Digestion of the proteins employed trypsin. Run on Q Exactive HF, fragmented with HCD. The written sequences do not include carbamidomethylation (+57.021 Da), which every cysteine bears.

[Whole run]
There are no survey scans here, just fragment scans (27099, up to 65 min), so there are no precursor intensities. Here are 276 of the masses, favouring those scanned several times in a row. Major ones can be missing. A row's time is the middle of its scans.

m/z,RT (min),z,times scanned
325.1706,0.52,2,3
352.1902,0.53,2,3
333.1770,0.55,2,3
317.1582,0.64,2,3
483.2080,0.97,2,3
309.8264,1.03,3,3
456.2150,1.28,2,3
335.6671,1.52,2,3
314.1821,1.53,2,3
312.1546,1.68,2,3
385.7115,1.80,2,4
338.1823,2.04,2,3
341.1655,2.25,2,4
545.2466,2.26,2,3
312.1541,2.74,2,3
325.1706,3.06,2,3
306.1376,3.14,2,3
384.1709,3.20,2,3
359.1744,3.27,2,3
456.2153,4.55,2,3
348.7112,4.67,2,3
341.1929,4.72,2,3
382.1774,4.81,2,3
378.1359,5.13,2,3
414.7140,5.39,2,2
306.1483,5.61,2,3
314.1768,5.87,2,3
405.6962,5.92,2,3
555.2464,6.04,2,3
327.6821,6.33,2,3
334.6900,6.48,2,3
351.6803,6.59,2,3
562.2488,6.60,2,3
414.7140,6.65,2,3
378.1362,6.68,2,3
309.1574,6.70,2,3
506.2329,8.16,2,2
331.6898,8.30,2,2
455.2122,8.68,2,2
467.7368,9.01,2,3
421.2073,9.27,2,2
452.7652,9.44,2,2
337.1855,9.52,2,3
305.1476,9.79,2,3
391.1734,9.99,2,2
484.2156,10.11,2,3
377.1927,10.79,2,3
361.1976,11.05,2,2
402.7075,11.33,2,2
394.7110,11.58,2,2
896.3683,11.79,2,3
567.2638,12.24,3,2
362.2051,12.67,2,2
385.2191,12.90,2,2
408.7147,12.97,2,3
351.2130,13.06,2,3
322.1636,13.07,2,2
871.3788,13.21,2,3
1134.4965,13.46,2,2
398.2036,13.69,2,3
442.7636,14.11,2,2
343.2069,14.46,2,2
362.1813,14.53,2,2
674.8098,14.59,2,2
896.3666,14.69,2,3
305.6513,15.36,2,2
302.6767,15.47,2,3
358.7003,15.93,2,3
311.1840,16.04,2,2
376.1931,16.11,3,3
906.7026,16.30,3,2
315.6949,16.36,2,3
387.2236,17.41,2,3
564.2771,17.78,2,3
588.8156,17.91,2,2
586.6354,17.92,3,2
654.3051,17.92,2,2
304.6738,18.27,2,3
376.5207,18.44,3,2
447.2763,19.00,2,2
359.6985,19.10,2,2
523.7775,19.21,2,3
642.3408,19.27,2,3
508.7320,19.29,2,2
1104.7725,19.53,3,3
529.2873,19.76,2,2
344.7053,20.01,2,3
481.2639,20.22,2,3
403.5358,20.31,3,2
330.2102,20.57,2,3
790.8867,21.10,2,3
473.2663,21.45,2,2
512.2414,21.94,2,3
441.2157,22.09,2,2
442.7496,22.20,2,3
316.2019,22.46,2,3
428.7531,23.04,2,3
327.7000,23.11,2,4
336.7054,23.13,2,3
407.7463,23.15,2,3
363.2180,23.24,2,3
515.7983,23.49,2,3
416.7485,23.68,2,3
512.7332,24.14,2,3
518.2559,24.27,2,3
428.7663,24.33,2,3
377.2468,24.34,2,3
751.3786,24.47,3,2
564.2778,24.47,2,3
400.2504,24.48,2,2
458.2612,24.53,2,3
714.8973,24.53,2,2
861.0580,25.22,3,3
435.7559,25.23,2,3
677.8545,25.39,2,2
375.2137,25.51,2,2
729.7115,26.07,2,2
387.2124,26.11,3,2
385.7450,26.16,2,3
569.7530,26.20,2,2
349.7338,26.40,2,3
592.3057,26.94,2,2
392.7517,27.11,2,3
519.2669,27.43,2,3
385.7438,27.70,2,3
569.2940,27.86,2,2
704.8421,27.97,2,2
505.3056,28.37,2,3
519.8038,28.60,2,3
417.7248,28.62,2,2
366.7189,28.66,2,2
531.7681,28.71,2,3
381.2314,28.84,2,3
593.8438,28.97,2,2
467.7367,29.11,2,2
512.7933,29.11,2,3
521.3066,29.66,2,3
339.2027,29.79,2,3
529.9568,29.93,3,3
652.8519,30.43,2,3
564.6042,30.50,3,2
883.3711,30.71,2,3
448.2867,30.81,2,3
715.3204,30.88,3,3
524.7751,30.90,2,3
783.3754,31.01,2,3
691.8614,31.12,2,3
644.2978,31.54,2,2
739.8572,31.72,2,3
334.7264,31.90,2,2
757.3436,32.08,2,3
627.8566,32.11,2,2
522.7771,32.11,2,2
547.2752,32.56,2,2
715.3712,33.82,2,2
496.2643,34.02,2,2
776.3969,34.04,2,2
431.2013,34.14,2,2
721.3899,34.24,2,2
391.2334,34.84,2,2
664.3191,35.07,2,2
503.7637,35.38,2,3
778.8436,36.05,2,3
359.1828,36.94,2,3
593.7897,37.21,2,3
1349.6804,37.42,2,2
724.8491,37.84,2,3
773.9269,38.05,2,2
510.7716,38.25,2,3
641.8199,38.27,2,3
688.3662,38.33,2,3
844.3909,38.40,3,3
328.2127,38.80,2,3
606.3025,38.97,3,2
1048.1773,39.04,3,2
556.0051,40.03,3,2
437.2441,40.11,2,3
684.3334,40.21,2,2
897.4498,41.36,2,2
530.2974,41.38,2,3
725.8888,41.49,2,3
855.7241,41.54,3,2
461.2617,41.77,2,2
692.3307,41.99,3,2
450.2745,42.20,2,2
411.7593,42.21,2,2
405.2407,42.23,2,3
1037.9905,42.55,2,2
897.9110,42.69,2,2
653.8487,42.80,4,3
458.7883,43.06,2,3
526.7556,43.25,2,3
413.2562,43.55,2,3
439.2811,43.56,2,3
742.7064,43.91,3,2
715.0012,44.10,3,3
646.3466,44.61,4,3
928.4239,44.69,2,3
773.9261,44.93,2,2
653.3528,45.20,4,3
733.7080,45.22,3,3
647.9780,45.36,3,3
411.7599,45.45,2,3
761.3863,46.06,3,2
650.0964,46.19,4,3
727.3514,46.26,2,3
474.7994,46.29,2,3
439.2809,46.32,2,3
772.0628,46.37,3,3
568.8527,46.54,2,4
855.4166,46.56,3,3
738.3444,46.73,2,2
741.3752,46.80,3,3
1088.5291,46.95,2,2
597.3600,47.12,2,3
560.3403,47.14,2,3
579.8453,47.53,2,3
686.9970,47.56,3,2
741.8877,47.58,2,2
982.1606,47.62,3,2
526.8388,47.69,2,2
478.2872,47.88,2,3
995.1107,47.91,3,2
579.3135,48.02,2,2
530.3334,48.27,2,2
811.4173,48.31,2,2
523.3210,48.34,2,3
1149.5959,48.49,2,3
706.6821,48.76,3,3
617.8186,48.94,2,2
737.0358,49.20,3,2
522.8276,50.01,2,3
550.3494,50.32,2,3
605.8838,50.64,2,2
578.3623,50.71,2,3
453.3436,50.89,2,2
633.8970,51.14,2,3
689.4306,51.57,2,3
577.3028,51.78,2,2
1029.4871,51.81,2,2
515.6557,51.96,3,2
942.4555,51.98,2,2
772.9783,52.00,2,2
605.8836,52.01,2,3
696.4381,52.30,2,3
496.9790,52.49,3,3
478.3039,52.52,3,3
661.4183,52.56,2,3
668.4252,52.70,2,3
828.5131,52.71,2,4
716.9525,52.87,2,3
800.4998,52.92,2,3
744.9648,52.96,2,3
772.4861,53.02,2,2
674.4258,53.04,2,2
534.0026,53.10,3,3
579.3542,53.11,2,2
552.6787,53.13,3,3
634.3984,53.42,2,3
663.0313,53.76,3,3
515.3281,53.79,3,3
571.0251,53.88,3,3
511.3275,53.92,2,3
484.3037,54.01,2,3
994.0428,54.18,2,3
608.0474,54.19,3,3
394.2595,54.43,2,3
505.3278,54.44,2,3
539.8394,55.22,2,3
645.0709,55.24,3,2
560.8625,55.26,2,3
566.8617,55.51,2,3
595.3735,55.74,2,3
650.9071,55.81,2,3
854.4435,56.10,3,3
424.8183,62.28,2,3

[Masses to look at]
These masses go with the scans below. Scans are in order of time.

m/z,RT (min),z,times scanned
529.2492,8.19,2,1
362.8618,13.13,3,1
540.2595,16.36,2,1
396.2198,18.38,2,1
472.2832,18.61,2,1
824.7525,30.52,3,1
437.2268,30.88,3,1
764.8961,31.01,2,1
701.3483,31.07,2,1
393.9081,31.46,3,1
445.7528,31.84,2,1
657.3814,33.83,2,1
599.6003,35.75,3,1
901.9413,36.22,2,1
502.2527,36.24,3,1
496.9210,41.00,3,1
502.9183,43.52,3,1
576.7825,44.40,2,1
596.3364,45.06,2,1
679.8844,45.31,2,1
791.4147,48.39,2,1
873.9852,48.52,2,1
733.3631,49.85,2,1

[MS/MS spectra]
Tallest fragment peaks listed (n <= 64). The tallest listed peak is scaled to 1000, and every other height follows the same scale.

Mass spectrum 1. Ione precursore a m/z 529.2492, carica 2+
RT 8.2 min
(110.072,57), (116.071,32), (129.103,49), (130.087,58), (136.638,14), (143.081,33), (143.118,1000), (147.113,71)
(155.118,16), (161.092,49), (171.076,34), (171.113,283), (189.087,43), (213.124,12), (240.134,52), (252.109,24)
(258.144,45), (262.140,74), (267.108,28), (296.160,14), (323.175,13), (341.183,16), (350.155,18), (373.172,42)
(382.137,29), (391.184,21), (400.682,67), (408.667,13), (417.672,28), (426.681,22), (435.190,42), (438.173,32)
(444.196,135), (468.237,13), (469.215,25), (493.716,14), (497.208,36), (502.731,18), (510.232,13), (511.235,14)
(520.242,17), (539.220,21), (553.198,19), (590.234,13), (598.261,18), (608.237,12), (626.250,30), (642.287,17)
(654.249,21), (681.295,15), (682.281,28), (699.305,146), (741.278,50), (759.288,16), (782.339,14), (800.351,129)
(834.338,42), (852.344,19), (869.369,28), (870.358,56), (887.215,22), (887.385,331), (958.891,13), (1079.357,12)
Peaks accounted for:
147.11 → y1 +K
262.14 → y2 +D
391.18 → y3 +E
642.29 → y5 +NH
699.31 → y6 +G
350.16 → y6^2
800.35 → y7 +T
400.68 → y7^2
887.39 → y8 +S
444.20 → y8^2
171.11 → b2 +GL
258.14 → b3 +S
129.10 → y1-18
130.09 → y1-17
373.17 → y3-18
510.23 → y4-18
681.30 → y6-18
682.28 → y6-17
782.34 → y7-18
869.37 → y8-18
870.36 → y8-17
435.19 → y8-18^2
240.13 → b3-18
341.18 → b4-18
143.12 → a2
520.24 → precursor-18^2
161.09 → int. ST-28
171.08 → int. ST-18
189.09 → int. ST
252.11 → int. NH
267.11 → int. HE
382.14 → int. HED
438.17 → int. GNHE
110.07 → immonium H
Possible peptides:
1. GLSTGNHEDK: high, 99%

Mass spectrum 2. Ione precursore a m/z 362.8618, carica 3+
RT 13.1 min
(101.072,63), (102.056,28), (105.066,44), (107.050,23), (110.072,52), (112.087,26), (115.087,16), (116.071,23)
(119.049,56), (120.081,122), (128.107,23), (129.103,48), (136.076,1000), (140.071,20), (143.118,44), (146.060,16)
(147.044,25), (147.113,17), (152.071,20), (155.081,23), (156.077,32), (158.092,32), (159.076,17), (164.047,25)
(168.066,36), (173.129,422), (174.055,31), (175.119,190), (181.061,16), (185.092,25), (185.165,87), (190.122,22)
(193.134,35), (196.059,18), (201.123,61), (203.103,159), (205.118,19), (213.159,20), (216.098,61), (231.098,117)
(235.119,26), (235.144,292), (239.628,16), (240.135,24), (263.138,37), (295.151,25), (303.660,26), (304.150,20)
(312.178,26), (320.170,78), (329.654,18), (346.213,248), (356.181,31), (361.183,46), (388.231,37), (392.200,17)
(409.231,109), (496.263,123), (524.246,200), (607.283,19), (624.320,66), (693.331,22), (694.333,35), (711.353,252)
Peaks accounted for:
175.12 → y1 +R
312.18 → y2 +H
409.23 → y3 +P
205.12 → y3^2
496.26 → y4 +S
624.32 → y5 +Q
711.35 → y6 +S
356.18 → y6^2
263.14 → b2 +YV
158.09 → y1-17
295.15 → y2-17
392.20 → y3-17
239.63 → y4-18^2
303.66 → y5-18^2
304.15 → y5-17^2
694.33 → y6-17
235.14 → a2
173.13 → int. IS-28
185.09 → int. SP
185.17 → int. VI-28
201.12 → int. IS
213.16 → int. VI
216.10 → int. SQ
235.12 → int. PH
101.07 → immonium Q
110.07 → immonium H
112.09 → immonium R-17
136.08 → immonium Y
Possible peptides:
1. YVISQSPHR: high, 99%

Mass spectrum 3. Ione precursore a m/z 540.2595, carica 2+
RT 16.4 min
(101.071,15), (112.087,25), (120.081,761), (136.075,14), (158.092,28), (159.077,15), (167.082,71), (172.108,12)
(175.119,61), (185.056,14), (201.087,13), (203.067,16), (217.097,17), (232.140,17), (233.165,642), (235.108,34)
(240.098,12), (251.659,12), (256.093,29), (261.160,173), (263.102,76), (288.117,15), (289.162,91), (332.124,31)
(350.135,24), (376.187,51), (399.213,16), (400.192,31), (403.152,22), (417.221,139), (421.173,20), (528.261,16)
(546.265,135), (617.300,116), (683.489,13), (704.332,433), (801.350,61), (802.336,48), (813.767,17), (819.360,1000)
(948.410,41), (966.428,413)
Peaks accounted for:
175.12 → y1 +R
232.14 → y2 +G
289.16 → y3 +G
417.22 → y4 +Q
546.27 → y5 +E
617.30 → y6 +A
704.33 → y7 +S
819.36 → y8 +D
966.43 → y9 +F
261.16 → b2 +IF
376.19 → b3 +D
158.09 → y1-17
399.21 → y4-18
400.19 → y4-17
801.35 → y8-18
802.34 → y8-17
948.41 → y9-18
233.17 → a2
159.08 → int. SA
185.06 → int. DS-18
201.09 → int. AE
203.07 → int. DS
235.11 → int. FD-28
263.10 → int. FD
288.12 → int. SAE
332.12 → int. FDS-18
350.14 → int. FDS
421.17 → int. FDSA
101.07 → immonium Q
112.09 → immonium R-17
120.08 → immonium F
Possible peptides:
1. IFDSAEQGGR: high, 99%

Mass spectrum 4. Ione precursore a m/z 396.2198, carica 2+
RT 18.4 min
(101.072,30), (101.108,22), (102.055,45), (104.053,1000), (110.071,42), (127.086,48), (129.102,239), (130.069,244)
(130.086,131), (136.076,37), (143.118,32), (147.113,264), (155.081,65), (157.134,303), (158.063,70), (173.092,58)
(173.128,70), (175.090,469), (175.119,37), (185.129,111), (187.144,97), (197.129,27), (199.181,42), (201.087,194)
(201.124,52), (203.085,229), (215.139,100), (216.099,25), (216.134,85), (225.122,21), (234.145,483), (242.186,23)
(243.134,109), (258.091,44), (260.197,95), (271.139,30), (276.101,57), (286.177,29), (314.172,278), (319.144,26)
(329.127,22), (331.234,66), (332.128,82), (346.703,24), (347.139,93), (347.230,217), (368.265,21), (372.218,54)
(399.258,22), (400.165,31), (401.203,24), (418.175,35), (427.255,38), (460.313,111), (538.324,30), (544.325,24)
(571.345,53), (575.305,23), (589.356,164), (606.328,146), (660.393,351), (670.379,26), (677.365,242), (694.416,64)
Peaks accounted for:
147.11 → y1 +K
234.15 → y2 +S
347.23 → y3 +I
460.31 → y4 +I
589.36 → y5 +E
660.39 → y6 +A
203.09 → b2 +MA
332.13 → b3 +E
129.10 → y1-18
130.09 → y1-17
216.13 → y2-18
571.35 → y5-18
286.18 → y5-18^2
175.09 → a2
173.09 → int. AE-28
173.13 → int. IS-28
201.09 → int. AE
201.12 → int. IS
215.14 → int. EI-28
225.12 → int. EI-18
243.13 → int. EI
314.17 → int. AEI
427.26 → int. AEII
101.11 → immonium K
102.06 → immonium E
104.05 → immonium M
Possible peptides:
1. MAEIISK: high, 99%

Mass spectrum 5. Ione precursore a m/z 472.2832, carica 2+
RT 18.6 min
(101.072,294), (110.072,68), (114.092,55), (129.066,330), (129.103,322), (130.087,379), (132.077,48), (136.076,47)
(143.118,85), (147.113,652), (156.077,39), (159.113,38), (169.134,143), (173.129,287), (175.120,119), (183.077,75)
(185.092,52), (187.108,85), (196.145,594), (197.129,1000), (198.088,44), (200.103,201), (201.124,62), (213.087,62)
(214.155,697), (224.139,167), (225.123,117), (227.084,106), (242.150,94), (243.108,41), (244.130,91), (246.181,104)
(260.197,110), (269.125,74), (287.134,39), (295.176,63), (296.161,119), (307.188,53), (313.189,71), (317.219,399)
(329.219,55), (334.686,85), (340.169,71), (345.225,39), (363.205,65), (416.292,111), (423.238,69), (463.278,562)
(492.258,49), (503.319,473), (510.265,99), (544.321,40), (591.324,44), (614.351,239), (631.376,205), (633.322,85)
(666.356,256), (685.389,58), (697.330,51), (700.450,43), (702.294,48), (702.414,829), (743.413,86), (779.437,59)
Peaks accounted for:
147.11 → y1 +K
260.20 → y2 +I
317.22 → y3 +G
503.32 → y5 +SV
631.38 → y6 +Q
702.41 → y7 +A
242.15 → b2 +QI
313.19 → b3 +A
129.10 → y1-18
130.09 → y1-17
614.35 → y6-17
307.19 → y6-18^2
685.39 → y7-17
224.14 → b2-18
225.12 → b2-17
295.18 → b3-18
296.16 → b3-17
423.24 → b4-18
510.27 → b5-18
666.36 → b7-18
779.44 → b8-18
101.07 → a1
214.16 → a2
463.28 → precursor-18^2
159.11 → int. SV-28
187.11 → int. SV
200.10 → int. AQ
244.13 → int. SVG
269.13 → int. AQS-18
287.13 → int. AQS
Possible peptides:
1. QIAQSVGIK: high, 99%

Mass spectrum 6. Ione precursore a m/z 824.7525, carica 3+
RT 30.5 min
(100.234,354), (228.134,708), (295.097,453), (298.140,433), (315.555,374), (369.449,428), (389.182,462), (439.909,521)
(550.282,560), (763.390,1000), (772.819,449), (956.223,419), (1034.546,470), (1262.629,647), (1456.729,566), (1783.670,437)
Peaks accounted for:
550.28 → y6
763.39 → y8 +NV
1034.55 → y11 +GTI
1262.63 → y13 +NN
228.13 → b3 +GAV
298.14 → int. PEA
Possible peptides:
1. GAVPTGASGTPEAINNGTINVSGSATK isolated at M+1: low, 60%

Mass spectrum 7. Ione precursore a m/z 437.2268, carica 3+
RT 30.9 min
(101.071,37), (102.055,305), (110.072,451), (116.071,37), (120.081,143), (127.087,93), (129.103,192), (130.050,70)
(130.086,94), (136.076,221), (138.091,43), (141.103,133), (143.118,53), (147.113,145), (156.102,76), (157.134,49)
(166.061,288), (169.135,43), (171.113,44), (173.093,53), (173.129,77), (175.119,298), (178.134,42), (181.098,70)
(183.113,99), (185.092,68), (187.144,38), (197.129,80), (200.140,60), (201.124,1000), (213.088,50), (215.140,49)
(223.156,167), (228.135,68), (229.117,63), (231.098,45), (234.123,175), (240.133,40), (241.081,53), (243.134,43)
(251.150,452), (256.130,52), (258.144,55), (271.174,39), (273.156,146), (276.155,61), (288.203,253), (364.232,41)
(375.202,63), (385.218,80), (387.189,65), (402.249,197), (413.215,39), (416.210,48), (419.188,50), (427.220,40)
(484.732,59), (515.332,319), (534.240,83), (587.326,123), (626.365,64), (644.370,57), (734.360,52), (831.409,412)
Peaks accounted for:
147.11 → y1 +K
276.16 → y2 +E
534.24 → y4 +EE
734.36 → y6 +SL
831.41 → y7 +P
416.21 → y7^2
484.73 → y8^2 +H
229.12 → b2 +DL
240.13 → b4^2 +LH
129.10 → y1-18
130.09 → y1-17
258.14 → y2-18
387.19 → y3-18
201.12 → a2
364.23 → int. LLH
427.22 → int. PSLE
102.06 → immonium E
110.07 → immonium H
Possible peptides:
1. DLLHPSLEEEK: fairly high, 95%

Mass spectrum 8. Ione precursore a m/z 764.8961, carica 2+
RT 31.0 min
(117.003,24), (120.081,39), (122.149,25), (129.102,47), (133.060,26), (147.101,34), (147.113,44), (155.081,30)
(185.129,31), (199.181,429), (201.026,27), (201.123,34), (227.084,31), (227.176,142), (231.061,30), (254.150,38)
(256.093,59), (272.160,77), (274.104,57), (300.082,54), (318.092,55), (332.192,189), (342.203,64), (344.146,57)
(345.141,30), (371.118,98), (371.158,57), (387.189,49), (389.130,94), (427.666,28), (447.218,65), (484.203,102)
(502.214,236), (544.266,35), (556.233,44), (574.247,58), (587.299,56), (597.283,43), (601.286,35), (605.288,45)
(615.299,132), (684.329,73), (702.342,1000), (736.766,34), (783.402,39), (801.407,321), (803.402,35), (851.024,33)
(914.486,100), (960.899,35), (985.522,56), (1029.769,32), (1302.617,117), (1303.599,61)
Peaks accounted for:
147.11 → y1 +K
332.19 → y3 +GQ
447.22 → y4 +D
605.29 → y6 +GT
702.34 → y7 +P
801.41 → y8 +V
914.49 → y9 +I
985.52 → y10 +A
1302.62 → y13 +DDS
227.18 → b2 +IL
342.20 → b3 +D
544.27 → b5 +DS
615.30 → b6 +A
129.10 → y1-18
684.33 → y7-18
783.40 → y8-18
597.28 → b6-18
199.18 → a2
587.30 → a6
155.08 → int. PG
185.13 → int. AI
231.06 → int. DD
254.15 → int. VPG
256.09 → int. DSA-18
272.16 → int. SAI
274.10 → int. DSA
300.08 → int. DDS-18
318.09 → int. DDS
344.15 → int. LDD
371.16 → int. PGTD
387.19 → int. DSAI
389.13 → int. DDSA
556.23 → int. PGTDGQ
Possible peptides:
1. ILDDSAIVPGTDGQK: high, 99%

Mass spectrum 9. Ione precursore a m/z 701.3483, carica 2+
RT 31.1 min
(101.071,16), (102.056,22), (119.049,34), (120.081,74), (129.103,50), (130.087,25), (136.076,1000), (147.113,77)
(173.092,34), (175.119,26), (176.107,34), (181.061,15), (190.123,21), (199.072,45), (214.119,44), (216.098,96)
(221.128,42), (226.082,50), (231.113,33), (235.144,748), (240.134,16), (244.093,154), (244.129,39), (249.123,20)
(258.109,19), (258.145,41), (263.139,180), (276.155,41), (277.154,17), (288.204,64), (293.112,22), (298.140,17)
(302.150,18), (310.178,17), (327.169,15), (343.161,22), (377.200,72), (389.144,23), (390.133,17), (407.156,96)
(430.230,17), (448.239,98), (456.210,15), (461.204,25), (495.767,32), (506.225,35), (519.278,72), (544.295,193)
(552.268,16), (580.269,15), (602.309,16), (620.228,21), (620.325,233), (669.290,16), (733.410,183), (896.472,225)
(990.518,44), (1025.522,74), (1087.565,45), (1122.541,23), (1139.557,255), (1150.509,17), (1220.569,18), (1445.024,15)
Peaks accounted for:
147.11 → y1 +K
276.16 → y2 +E
377.20 → y3 +T
448.24 → y4 +A
519.28 → y5 +A
620.33 → y6 +T
733.41 → y7 +I
896.47 → y8 +Y
1025.52 → y9 +E
1139.56 → y10 +N
263.14 → b2 +YV
506.23 → b4 +NE
669.29 → b5 +Y
129.10 → y1-18
130.09 → y1-17
258.15 → y2-18
430.23 → y4-18
602.31 → y6-18
302.15 → y6-17^2
1122.54 → y10-17
235.14 → a2
173.09 → int. TA
214.12 → int. VN
216.10 → int. NE-28
226.08 → int. NE-18
244.09 → int. NE
244.13 → int. TAA
277.15 → int. YI
293.11 → int. EY
343.16 → int. VNE
389.14 → int. NEY-18
407.16 → int. NEY
102.06 → immonium E
136.08 → immonium Y
Possible peptides:
1. YVNEYITAATEK: high, 99%

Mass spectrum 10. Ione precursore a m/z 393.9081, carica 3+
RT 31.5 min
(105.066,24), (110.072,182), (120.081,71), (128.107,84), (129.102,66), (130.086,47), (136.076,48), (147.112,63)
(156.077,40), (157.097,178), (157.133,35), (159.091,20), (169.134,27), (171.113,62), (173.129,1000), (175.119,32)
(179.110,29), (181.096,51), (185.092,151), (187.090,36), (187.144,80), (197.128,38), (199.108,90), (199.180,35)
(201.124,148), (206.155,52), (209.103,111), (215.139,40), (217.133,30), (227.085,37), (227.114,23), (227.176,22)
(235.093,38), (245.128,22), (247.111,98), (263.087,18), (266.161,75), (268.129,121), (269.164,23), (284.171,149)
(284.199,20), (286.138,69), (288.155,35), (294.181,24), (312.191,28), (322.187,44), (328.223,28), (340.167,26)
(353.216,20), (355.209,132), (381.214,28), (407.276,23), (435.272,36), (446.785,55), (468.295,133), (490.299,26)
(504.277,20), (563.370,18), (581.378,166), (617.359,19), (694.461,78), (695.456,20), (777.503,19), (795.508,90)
Peaks accounted for:
147.11 → y1 +K
284.17 → y2 +H
355.21 → y3 +A
468.30 → y4 +I
581.38 → y5 +L
694.46 → y6 +I
795.51 → y7 +T
446.79 → y8^2 +P
490.30 → y9^2 +S
201.12 → b2 +SI
288.16 → b3 +S
129.10 → y1-18
130.09 → y1-17
266.16 → y2-18
777.50 → y7-18
173.13 → a2
157.10 → int. SP-28
171.11 → int. PT-28
181.10 → int. PT-18
185.09 → int. SP
187.14 → int. TI-28
197.13 → int. TI-18
199.11 → int. PT
199.18 → int. IL-28
209.10 → int. AH
215.14 → int. TI
227.18 → int. IL
268.13 → int. SPT-18
286.14 → int. SPT
294.18 → int. PTI-18
312.19 → int. PTI
322.19 → int. IAH
328.22 → int. TIL
435.27 → int. LIAH
110.07 → immonium H
Possible peptides:
1. SISPTILIAHK: high, 99%

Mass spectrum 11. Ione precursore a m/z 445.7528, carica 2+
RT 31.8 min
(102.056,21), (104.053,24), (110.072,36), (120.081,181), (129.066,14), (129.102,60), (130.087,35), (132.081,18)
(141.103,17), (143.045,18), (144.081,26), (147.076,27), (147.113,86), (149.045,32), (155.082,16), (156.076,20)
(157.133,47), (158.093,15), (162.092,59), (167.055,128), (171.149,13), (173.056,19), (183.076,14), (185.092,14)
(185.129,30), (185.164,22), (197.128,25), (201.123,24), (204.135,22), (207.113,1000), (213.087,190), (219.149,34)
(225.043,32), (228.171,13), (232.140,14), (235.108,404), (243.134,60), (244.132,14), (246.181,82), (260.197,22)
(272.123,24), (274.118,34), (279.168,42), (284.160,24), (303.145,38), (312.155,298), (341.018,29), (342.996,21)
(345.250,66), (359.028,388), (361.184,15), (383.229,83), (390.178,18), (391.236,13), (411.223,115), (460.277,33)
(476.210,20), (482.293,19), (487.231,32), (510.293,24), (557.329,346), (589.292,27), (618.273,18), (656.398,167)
Peaks accounted for:
147.11 → y1 +K
246.18 → y2 +V
345.25 → y3 +V
460.28 → y4 +D
557.33 → y5 +P
279.17 → y5^2
656.40 → y6 +V
235.11 → b2 +SF
129.10 → y1-18
130.09 → y1-17
228.17 → y2-18
207.11 → a2
185.09 → int. PD-28
197.13 → int. VP
213.09 → int. PD
312.16 → int. VPD
411.22 → int. VPDV
120.08 → immonium F
Possible peptides:
1. SFVPDVVK: high, 99%

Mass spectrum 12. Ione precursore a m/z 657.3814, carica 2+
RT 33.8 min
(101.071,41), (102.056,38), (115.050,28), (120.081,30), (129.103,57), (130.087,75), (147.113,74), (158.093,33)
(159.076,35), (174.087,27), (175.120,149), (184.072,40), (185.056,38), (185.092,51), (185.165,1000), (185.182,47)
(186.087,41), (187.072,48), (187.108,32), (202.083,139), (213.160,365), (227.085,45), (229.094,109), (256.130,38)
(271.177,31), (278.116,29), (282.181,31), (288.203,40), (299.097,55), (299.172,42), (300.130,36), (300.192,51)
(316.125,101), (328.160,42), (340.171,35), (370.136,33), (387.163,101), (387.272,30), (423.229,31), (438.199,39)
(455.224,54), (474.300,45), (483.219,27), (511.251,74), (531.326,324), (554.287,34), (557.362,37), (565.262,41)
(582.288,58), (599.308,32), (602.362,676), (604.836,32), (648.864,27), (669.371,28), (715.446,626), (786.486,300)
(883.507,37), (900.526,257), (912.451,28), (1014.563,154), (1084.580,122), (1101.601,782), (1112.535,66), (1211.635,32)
Peaks accounted for:
175.12 → y1 +R
288.20 → y2 +L
387.27 → y3 +V
474.30 → y4 +S
531.33 → y5 +G
602.36 → y6 +A
715.45 → y7 +L
786.49 → y8 +A
900.53 → y9 +N
1014.56 → y10 +N
1101.60 → y11 +S
213.16 → b2 +LV
300.19 → b3 +S
599.31 → b6 +NNA
158.09 → y1-17
271.18 → y2-17
883.51 → y9-17
1084.58 → y11-17
282.18 → b3-18
511.25 → b5-17
582.29 → b6-17
185.17 → a2
648.86 → precursor-17^2
174.09 → int. SN-28
184.07 → int. SN-18
186.09 → int. NA
187.11 → int. VS
202.08 → int. SN
229.09 → int. NN
299.17 → int. NAL
300.13 → int. NNA
316.13 → int. SNN
387.16 → int. SNNA
Possible peptides:
1. LVSNNALAGSVLR: high, 99%

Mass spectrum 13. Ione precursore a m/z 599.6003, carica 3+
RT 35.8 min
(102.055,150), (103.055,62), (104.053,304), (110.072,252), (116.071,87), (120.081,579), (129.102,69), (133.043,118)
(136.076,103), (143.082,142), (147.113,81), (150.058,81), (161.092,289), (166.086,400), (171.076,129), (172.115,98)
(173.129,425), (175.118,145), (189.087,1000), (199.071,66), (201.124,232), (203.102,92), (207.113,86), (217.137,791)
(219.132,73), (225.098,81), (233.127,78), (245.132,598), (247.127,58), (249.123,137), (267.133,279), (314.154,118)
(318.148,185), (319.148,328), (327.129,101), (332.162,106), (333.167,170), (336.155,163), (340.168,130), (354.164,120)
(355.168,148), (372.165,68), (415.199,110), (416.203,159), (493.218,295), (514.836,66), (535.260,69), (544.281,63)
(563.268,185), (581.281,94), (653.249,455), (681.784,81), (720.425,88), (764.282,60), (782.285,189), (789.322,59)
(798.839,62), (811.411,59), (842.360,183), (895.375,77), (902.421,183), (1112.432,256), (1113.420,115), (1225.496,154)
Peaks accounted for:
175.12 → y1 +R
493.22 → y4 +GTC
653.25 → y5 +C
327.13 → y5^2
782.29 → y6 +E
895.38 → y7 +L
1112.43 → y9 +GC
1225.50 → y10 +L
681.78 → y11^2 +H
798.84 → y13^2 +FS
842.36 → y14^2 +S
201.12 → b2 +LS
902.42 → b8
764.28 → y6-18
173.13 → a2
372.17 → int. FSH
102.06 → immonium E
110.07 → immonium H
120.08 → immonium F
133.04 → immonium C(cam)
Possible peptides:
1. LSFSHLGCLECGTCR: high, 99%

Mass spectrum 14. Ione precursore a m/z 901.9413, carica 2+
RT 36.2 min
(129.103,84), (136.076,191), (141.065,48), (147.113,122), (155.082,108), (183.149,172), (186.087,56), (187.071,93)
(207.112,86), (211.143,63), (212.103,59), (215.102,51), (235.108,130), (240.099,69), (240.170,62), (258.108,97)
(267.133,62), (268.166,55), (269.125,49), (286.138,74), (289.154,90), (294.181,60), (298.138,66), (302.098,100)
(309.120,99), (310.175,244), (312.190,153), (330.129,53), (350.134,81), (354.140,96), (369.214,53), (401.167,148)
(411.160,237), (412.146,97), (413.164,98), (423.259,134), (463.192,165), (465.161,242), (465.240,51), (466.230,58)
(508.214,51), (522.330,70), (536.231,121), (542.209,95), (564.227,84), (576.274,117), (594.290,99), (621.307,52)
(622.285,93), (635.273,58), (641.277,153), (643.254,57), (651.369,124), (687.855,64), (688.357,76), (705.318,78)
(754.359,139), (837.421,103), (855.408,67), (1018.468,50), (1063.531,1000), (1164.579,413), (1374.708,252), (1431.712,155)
Peaks accounted for:
147.11 → y1 +K
310.18 → y2 +Y
423.26 → y3 +L
522.33 → y4 +V
651.37 → y5 +E
1063.53 → y9
1164.58 → y10 +T
1374.71 → y12 +PI
687.86 → y12^2
1431.71 → y13 +G
187.07 → b2 +EG
258.11 → b3 +A
837.42 → b9
129.10 → y1-18
240.10 → b3-18
354.14 → b4-18
411.16 → b5-18
412.15 → b5-17
508.21 → b6-18
621.31 → b7-18
622.29 → b7-17
155.08 → int. GP
183.15 → int. PI-28
186.09 → int. AN
211.14 → int. PI
268.17 → int. GPI
269.13 → int. NGP
294.18 → int. PIT-18
298.14 → int. PEA
312.19 → int. PIT
369.21 → int. GPIT
413.16 → int. PEAD
542.21 → int. PEADE
641.28 → int. PEADEV
136.08 → immonium Y
688.36 → y12^2 13C
Possible peptides:
1. EGANGPITPEADEVLYK: high, 99%

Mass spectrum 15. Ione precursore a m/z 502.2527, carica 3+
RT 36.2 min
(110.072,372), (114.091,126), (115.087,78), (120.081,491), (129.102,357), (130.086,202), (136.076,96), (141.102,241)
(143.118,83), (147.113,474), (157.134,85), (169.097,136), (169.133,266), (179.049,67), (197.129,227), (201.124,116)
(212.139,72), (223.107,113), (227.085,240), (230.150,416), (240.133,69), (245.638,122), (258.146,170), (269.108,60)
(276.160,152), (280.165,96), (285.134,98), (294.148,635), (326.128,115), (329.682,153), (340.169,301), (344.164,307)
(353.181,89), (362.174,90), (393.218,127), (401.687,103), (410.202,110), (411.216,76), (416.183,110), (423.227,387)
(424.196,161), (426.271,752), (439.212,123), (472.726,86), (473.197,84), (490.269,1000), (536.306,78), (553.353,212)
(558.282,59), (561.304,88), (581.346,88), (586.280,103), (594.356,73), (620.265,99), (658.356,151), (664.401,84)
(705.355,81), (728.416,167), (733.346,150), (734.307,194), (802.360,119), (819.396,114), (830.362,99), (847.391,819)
Peaks accounted for:
147.11 → y1 +K
294.15 → y2 +M(ox)
393.22 → y3 +V
490.27 → y4 +P
245.64 → y4^2
561.30 → y5 +A
658.36 → y6 +P
329.68 → y6^2
439.21 → b4
586.28 → b5 +F
733.35 → b6 +F
847.39 → b7 +N
424.20 → b7^2
472.73 → b8^2 +P
129.10 → y1-18
130.09 → y1-17
230.15 → y2-64
426.27 → y4-64
594.36 → y6-64
830.36 → b7-17
143.12 → a2
411.22 → a4
558.28 → a5
705.36 → a6
819.40 → a7
141.10 → int. PA-28
169.10 → int. PA
169.13 → int. PV-28
197.13 → int. PV
269.11 → int. MH
285.13 → int. HF
326.13 → int. GMH
344.16 → int. PVM(ox)
473.20 → int. GMHF
110.07 → immonium H
120.08 → immonium F
Possible peptides:
1. IGMHFFNPAPVM(ox)K: high, 99%

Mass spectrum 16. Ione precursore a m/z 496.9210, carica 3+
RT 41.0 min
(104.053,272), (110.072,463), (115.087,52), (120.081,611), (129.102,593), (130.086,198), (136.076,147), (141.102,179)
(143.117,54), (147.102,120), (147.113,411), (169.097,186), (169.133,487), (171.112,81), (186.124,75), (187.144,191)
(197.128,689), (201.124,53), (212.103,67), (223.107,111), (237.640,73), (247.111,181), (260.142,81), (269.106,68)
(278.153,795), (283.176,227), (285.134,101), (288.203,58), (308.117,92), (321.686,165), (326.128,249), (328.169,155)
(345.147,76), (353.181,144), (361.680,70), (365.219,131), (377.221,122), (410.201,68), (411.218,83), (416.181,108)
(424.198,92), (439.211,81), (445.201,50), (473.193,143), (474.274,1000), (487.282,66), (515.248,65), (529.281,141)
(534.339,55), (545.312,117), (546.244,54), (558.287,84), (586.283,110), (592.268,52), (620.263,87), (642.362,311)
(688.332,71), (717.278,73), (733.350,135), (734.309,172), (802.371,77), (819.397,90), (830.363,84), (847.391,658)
Relative to scan 15, the neutral mass is about 16.00 Da lighter. Shared peaks include that scan's b4, b5, b6, b7, b7^2 and y1. Shifted by that mass, divided by the ion's charge: scan 15's y2 to 278.15, y3 to 377.22, y4 to 474.27, y4^2 to 237.64, y5 to 545.31.
Peaks accounted for:
147.11 → y1 +K
278.15 → y2 +M
377.22 → y3 +V
474.27 → y4 +P
237.64 → y4^2
545.31 → y5 +A
642.36 → y6 +P
321.69 → y6^2
688.33 → y12^2
171.11 → b2 +IG
439.21 → b4 +MH
586.28 → b5 +F
733.35 → b6 +F
847.39 → b7 +N
424.20 → b7^2
129.10 → y1-18
130.09 → y1-17
260.14 → y2-18
830.36 → b7-17
143.12 → a2
411.22 → a4
558.29 → a5
819.40 → a7
141.10 → int. PA-28
169.10 → int. PA
169.13 → int. PV-28
197.13 → int. PV
212.10 → int. NP
269.11 → int. MH
285.13 → int. HF
326.13 → int. GMH
328.17 → int. PVM
365.22 → int. PAPV
473.19 → int. GMHF
546.24 → int. HFFN
104.05 → immonium M
110.07 → immonium H
120.08 → immonium F
Possible peptides:
1. IGMHFFNPAPVMK: high, 99%

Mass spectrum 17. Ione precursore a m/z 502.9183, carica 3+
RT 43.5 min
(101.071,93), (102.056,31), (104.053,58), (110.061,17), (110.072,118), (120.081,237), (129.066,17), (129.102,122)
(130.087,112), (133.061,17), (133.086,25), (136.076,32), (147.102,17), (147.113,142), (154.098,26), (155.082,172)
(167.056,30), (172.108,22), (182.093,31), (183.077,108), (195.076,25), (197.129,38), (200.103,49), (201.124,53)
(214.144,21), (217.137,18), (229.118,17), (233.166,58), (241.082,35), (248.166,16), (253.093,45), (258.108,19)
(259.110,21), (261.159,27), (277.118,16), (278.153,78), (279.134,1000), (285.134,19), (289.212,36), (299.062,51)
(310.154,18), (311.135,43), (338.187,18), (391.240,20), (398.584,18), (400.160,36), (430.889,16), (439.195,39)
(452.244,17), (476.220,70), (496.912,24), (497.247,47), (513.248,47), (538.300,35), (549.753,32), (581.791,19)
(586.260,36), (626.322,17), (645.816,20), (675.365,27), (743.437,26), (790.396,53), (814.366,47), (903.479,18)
Peaks accounted for:
147.11 → y1 +K
278.15 → y2 +M
391.24 → y3 +I
538.30 → y4 +F
675.37 → y5 +H
338.19 → y5^2
790.40 → y6 +D
903.48 → y7 +I
452.24 → y7^2
200.10 → b2 +QA
129.10 → y1-18
130.09 → y1-17
581.79 → y9-17^2
645.82 → y10-17^2
182.09 → b2-18
183.08 → b2-17
310.15 → b3-18
311.14 → b3-17
439.20 → b4-18
586.26 → b5-18
814.37 → b7-18
476.22 → b8-18^2
549.75 → b9-18^2
101.07 → a1
172.11 → a2
496.91 → precursor-18^3
497.25 → precursor-17^3
201.12 → int. ID-28
229.12 → int. ID
233.17 → int. FI-28
253.09 → int. DH
258.11 → int. QE
259.11 → int. EF-18
261.16 → int. FI
277.12 → int. EF
285.13 → int. HF
400.16 → int. DHF
513.25 → int. FIDH
102.06 → immonium E
104.05 → immonium M
110.07 → immonium H
120.08 → immonium F
Possible peptides:
1. QAQEFIDHFIMK: high, 99%

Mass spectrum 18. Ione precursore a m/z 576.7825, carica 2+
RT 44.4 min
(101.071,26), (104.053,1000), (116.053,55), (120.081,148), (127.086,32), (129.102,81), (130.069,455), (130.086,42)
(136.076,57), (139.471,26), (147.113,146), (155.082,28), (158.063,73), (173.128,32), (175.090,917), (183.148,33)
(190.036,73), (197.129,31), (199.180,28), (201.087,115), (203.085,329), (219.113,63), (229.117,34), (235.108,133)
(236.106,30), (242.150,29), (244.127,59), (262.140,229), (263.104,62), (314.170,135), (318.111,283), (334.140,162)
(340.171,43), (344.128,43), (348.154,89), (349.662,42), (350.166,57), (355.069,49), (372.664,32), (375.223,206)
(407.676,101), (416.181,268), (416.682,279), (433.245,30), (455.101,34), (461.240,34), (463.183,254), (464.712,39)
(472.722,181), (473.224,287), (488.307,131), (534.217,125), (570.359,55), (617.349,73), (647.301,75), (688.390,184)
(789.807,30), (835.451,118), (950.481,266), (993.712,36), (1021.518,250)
Peaks accounted for:
147.11 → y1 +K
262.14 → y2 +D
375.22 → y3 +I
488.31 → y4 +I
617.35 → y5 +E
688.39 → y6 +A
835.45 → y7 +F
950.48 → y8 +D
1021.52 → y9 +A
203.09 → b2 +MA
318.11 → b3 +D
129.10 → y1-18
130.09 → y1-17
244.13 → y2-18
175.09 → a2
201.09 → int. AE
219.11 → int. FA
229.12 → int. ID
235.11 → int. DF-28
263.10 → int. DF
314.17 → int. AEI
334.14 → int. ADF
348.15 → int. FAE
461.24 → int. FAEI
463.18 → int. DFAE
104.05 → immonium M
120.08 → immonium F
Possible peptides:
1. MADFAEIIDK: high, 99%

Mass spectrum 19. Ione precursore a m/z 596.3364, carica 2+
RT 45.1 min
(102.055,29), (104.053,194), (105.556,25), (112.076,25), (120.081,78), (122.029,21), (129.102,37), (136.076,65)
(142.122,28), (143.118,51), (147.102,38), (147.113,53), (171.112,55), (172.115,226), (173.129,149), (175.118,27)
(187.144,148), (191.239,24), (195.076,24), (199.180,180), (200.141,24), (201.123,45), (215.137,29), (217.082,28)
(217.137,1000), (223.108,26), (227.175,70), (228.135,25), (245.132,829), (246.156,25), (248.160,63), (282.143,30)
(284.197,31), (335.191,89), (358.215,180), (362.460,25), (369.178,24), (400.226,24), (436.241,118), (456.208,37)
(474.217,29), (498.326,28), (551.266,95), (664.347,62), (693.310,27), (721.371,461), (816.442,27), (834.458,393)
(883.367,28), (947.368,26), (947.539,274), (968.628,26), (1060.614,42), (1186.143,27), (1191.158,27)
Peaks accounted for:
147.11 → y1 +K
248.16 → y2 +T
335.19 → y3 +S
436.24 → y4 +T
551.27 → y5 +D
664.35 → y6 +I
721.37 → y7 +G
834.46 → y8 +L
947.54 → y9 +I
1060.61 → y10 +L
245.13 → b2 +ML
358.22 → b3 +I
129.10 → y1-18
816.44 → y8-18
217.14 → a2
143.12 → int. LG-28
171.11 → int. LG
199.18 → int. LI-28
217.08 → int. DT
227.18 → int. LI
284.20 → int. ILG
104.05 → immonium M
Possible peptides:
1. MLILGIDTSTK: high, 99%

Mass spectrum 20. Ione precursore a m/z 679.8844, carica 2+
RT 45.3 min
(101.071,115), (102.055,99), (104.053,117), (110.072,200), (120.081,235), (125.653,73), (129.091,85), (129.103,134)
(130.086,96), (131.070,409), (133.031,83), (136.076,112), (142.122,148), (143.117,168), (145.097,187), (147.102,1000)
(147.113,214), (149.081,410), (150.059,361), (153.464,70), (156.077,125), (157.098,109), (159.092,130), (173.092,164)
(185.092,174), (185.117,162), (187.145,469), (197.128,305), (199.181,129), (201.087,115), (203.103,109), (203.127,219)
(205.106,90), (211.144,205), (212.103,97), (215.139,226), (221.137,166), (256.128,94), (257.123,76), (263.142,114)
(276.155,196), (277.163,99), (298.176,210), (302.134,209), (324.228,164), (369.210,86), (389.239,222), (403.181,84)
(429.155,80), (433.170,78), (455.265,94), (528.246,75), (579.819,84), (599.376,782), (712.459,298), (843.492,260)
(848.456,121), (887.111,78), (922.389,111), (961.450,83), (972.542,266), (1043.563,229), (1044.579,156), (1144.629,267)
Peaks accounted for:
147.11 → y1 +K
276.16 → y2 +E
389.24 → y3 +I
599.38 → y5 +PI
712.46 → y6 +L
843.49 → y7 +M
972.54 → y8 +E
1144.63 → y10 +TA
215.14 → b2 +LT
129.10 → y1-18
130.09 → y1-17
197.13 → b2-18
298.18 → b3-18
369.21 → b4-18
187.15 → a2
302.13 → int. TAE
324.23 → int. LPI
403.18 → int. TTAE
455.27 → int. MLPI
102.06 → immonium E
104.05 → immonium M
Possible peptides:
1. LTTAEMLPIIEK: high, 99%

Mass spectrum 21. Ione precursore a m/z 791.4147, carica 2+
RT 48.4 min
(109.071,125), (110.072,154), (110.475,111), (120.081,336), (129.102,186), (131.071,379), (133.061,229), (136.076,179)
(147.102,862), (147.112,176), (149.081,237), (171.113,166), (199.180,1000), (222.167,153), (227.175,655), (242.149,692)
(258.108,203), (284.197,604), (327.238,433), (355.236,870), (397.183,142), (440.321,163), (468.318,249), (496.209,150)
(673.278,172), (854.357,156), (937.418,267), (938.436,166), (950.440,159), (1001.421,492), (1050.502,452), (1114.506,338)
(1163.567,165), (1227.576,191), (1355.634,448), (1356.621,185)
Peaks accounted for:
147.11 → y1 +K
496.21 → y4 +M(ox)DS
854.36 → y7 +EQT
1001.42 → y8 +F
1114.51 → y9 +L
1227.58 → y10 +I
1355.63 → y12 +GA
227.18 → b2 +IL
284.20 → b3 +G
355.24 → b4 +A
468.32 → b5 +I
129.10 → y1-18
937.42 → y8-64
1050.50 → y9-64
199.18 → a2
327.24 → a4
440.32 → a5
171.11 → int. LG
242.15 → int. LGA
258.11 → int. EQ
120.08 → immonium F
Possible peptides:
1. ILGAILFEQTM(ox)DSK: high, 99%

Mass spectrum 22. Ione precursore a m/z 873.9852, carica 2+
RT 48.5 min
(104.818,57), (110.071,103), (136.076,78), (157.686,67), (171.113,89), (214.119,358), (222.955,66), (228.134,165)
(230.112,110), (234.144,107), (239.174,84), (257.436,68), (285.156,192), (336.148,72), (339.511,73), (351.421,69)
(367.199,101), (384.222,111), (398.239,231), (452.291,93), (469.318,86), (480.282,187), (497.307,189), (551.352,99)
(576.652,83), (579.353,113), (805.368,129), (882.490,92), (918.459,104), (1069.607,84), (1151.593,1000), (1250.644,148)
Peaks accounted for:
234.14 → y2 +SK
1151.59 → y11
1250.64 → y12 +V
214.12 → b2 +VN
384.22 → b4 +LG
497.31 → b5 +L
367.20 → b4-17
480.28 → b5-17
579.35 → b6-17
171.11 → int. LG
228.13 → int. NL
285.16 → int. NLG
398.24 → int. NLGL
136.08 → immonium Y
Possible peptides:
1. VNLGLVPDTGGTYLLSK: fairly high, 90%

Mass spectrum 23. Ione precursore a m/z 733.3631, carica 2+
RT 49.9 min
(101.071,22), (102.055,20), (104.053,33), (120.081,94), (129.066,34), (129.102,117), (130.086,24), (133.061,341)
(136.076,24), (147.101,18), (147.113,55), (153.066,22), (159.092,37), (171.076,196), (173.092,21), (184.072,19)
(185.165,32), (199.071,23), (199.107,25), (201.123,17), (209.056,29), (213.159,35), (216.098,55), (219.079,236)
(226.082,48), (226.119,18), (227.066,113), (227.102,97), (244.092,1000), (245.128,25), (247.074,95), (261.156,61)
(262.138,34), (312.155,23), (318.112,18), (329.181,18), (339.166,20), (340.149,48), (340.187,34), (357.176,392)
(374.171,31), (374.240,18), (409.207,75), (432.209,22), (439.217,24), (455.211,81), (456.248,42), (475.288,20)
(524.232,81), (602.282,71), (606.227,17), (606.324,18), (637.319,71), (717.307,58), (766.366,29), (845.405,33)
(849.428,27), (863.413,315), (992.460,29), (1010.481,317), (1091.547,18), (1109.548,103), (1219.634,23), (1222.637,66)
Peaks accounted for:
147.11 → y1 +K
262.14 → y2 +D
409.21 → y3 +F
524.23 → y4 +D
637.32 → y5 +I
766.37 → y6 +E
863.41 → y7 +P
432.21 → y7^2
1010.48 → y8 +F
1109.55 → y9 +V
1222.64 → y10 +L
244.09 → b2 +DQ
357.18 → b3 +L
456.25 → b4 +V
129.10 → y1-18
130.09 → y1-17
845.41 → y7-18
992.46 → y8-18
1091.55 → y9-18
226.08 → b2-18
227.07 → b2-17
339.17 → b3-18
340.15 → b3-17
439.22 → b4-17
216.10 → a2
329.18 → a3
185.17 → int. LV-28
199.11 → int. PE-28
213.16 → int. LV
227.10 → int. PE
245.13 → int. FP
340.19 → int. PEI
374.17 → int. FPE
455.21 → int. PEID
602.28 → int. PEIDF
717.31 → int. PEIDFD
101.07 → immonium Q
102.06 → immonium E
120.08 → immonium F
Possible peptides:
1. DQLVFPEIDFDK: high, 99%

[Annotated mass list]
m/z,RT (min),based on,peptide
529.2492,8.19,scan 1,GLSTGNHEDK
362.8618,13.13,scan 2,YVISQSPHR
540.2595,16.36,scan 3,IFDSAEQGGR
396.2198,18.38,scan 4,MAEIISK
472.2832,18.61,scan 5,QIAQSVGIK
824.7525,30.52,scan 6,GAVPTGASGTPEAINNGTINVSGSATK isolated at M+1 (uncertain)
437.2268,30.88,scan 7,DLLHPSLEEEK
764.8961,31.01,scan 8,ILDDSAIVPGTDGQK
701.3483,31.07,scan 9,YVNEYITAATEK
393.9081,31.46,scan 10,SISPTILIAHK
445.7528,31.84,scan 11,SFVPDVVK
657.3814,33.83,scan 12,LVSNNALAGSVLR
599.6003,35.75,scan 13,LSFSHLGCLECGTCR
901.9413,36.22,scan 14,EGANGPITPEADEVLYK
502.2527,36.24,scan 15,IGMHFFNPAPVM(ox)K
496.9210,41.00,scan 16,IGMHFFNPAPVMK
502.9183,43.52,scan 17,QAQEFIDHFIMK
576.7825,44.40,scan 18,MADFAEIIDK
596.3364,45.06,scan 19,MLILGIDTSTK
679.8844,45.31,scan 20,LTTAEMLPIIEK
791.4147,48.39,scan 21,ILGAILFEQTM(ox)DSK
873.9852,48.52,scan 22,VNLGLVPDTGGTYLLSK
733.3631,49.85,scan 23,DQLVFPEIDFDK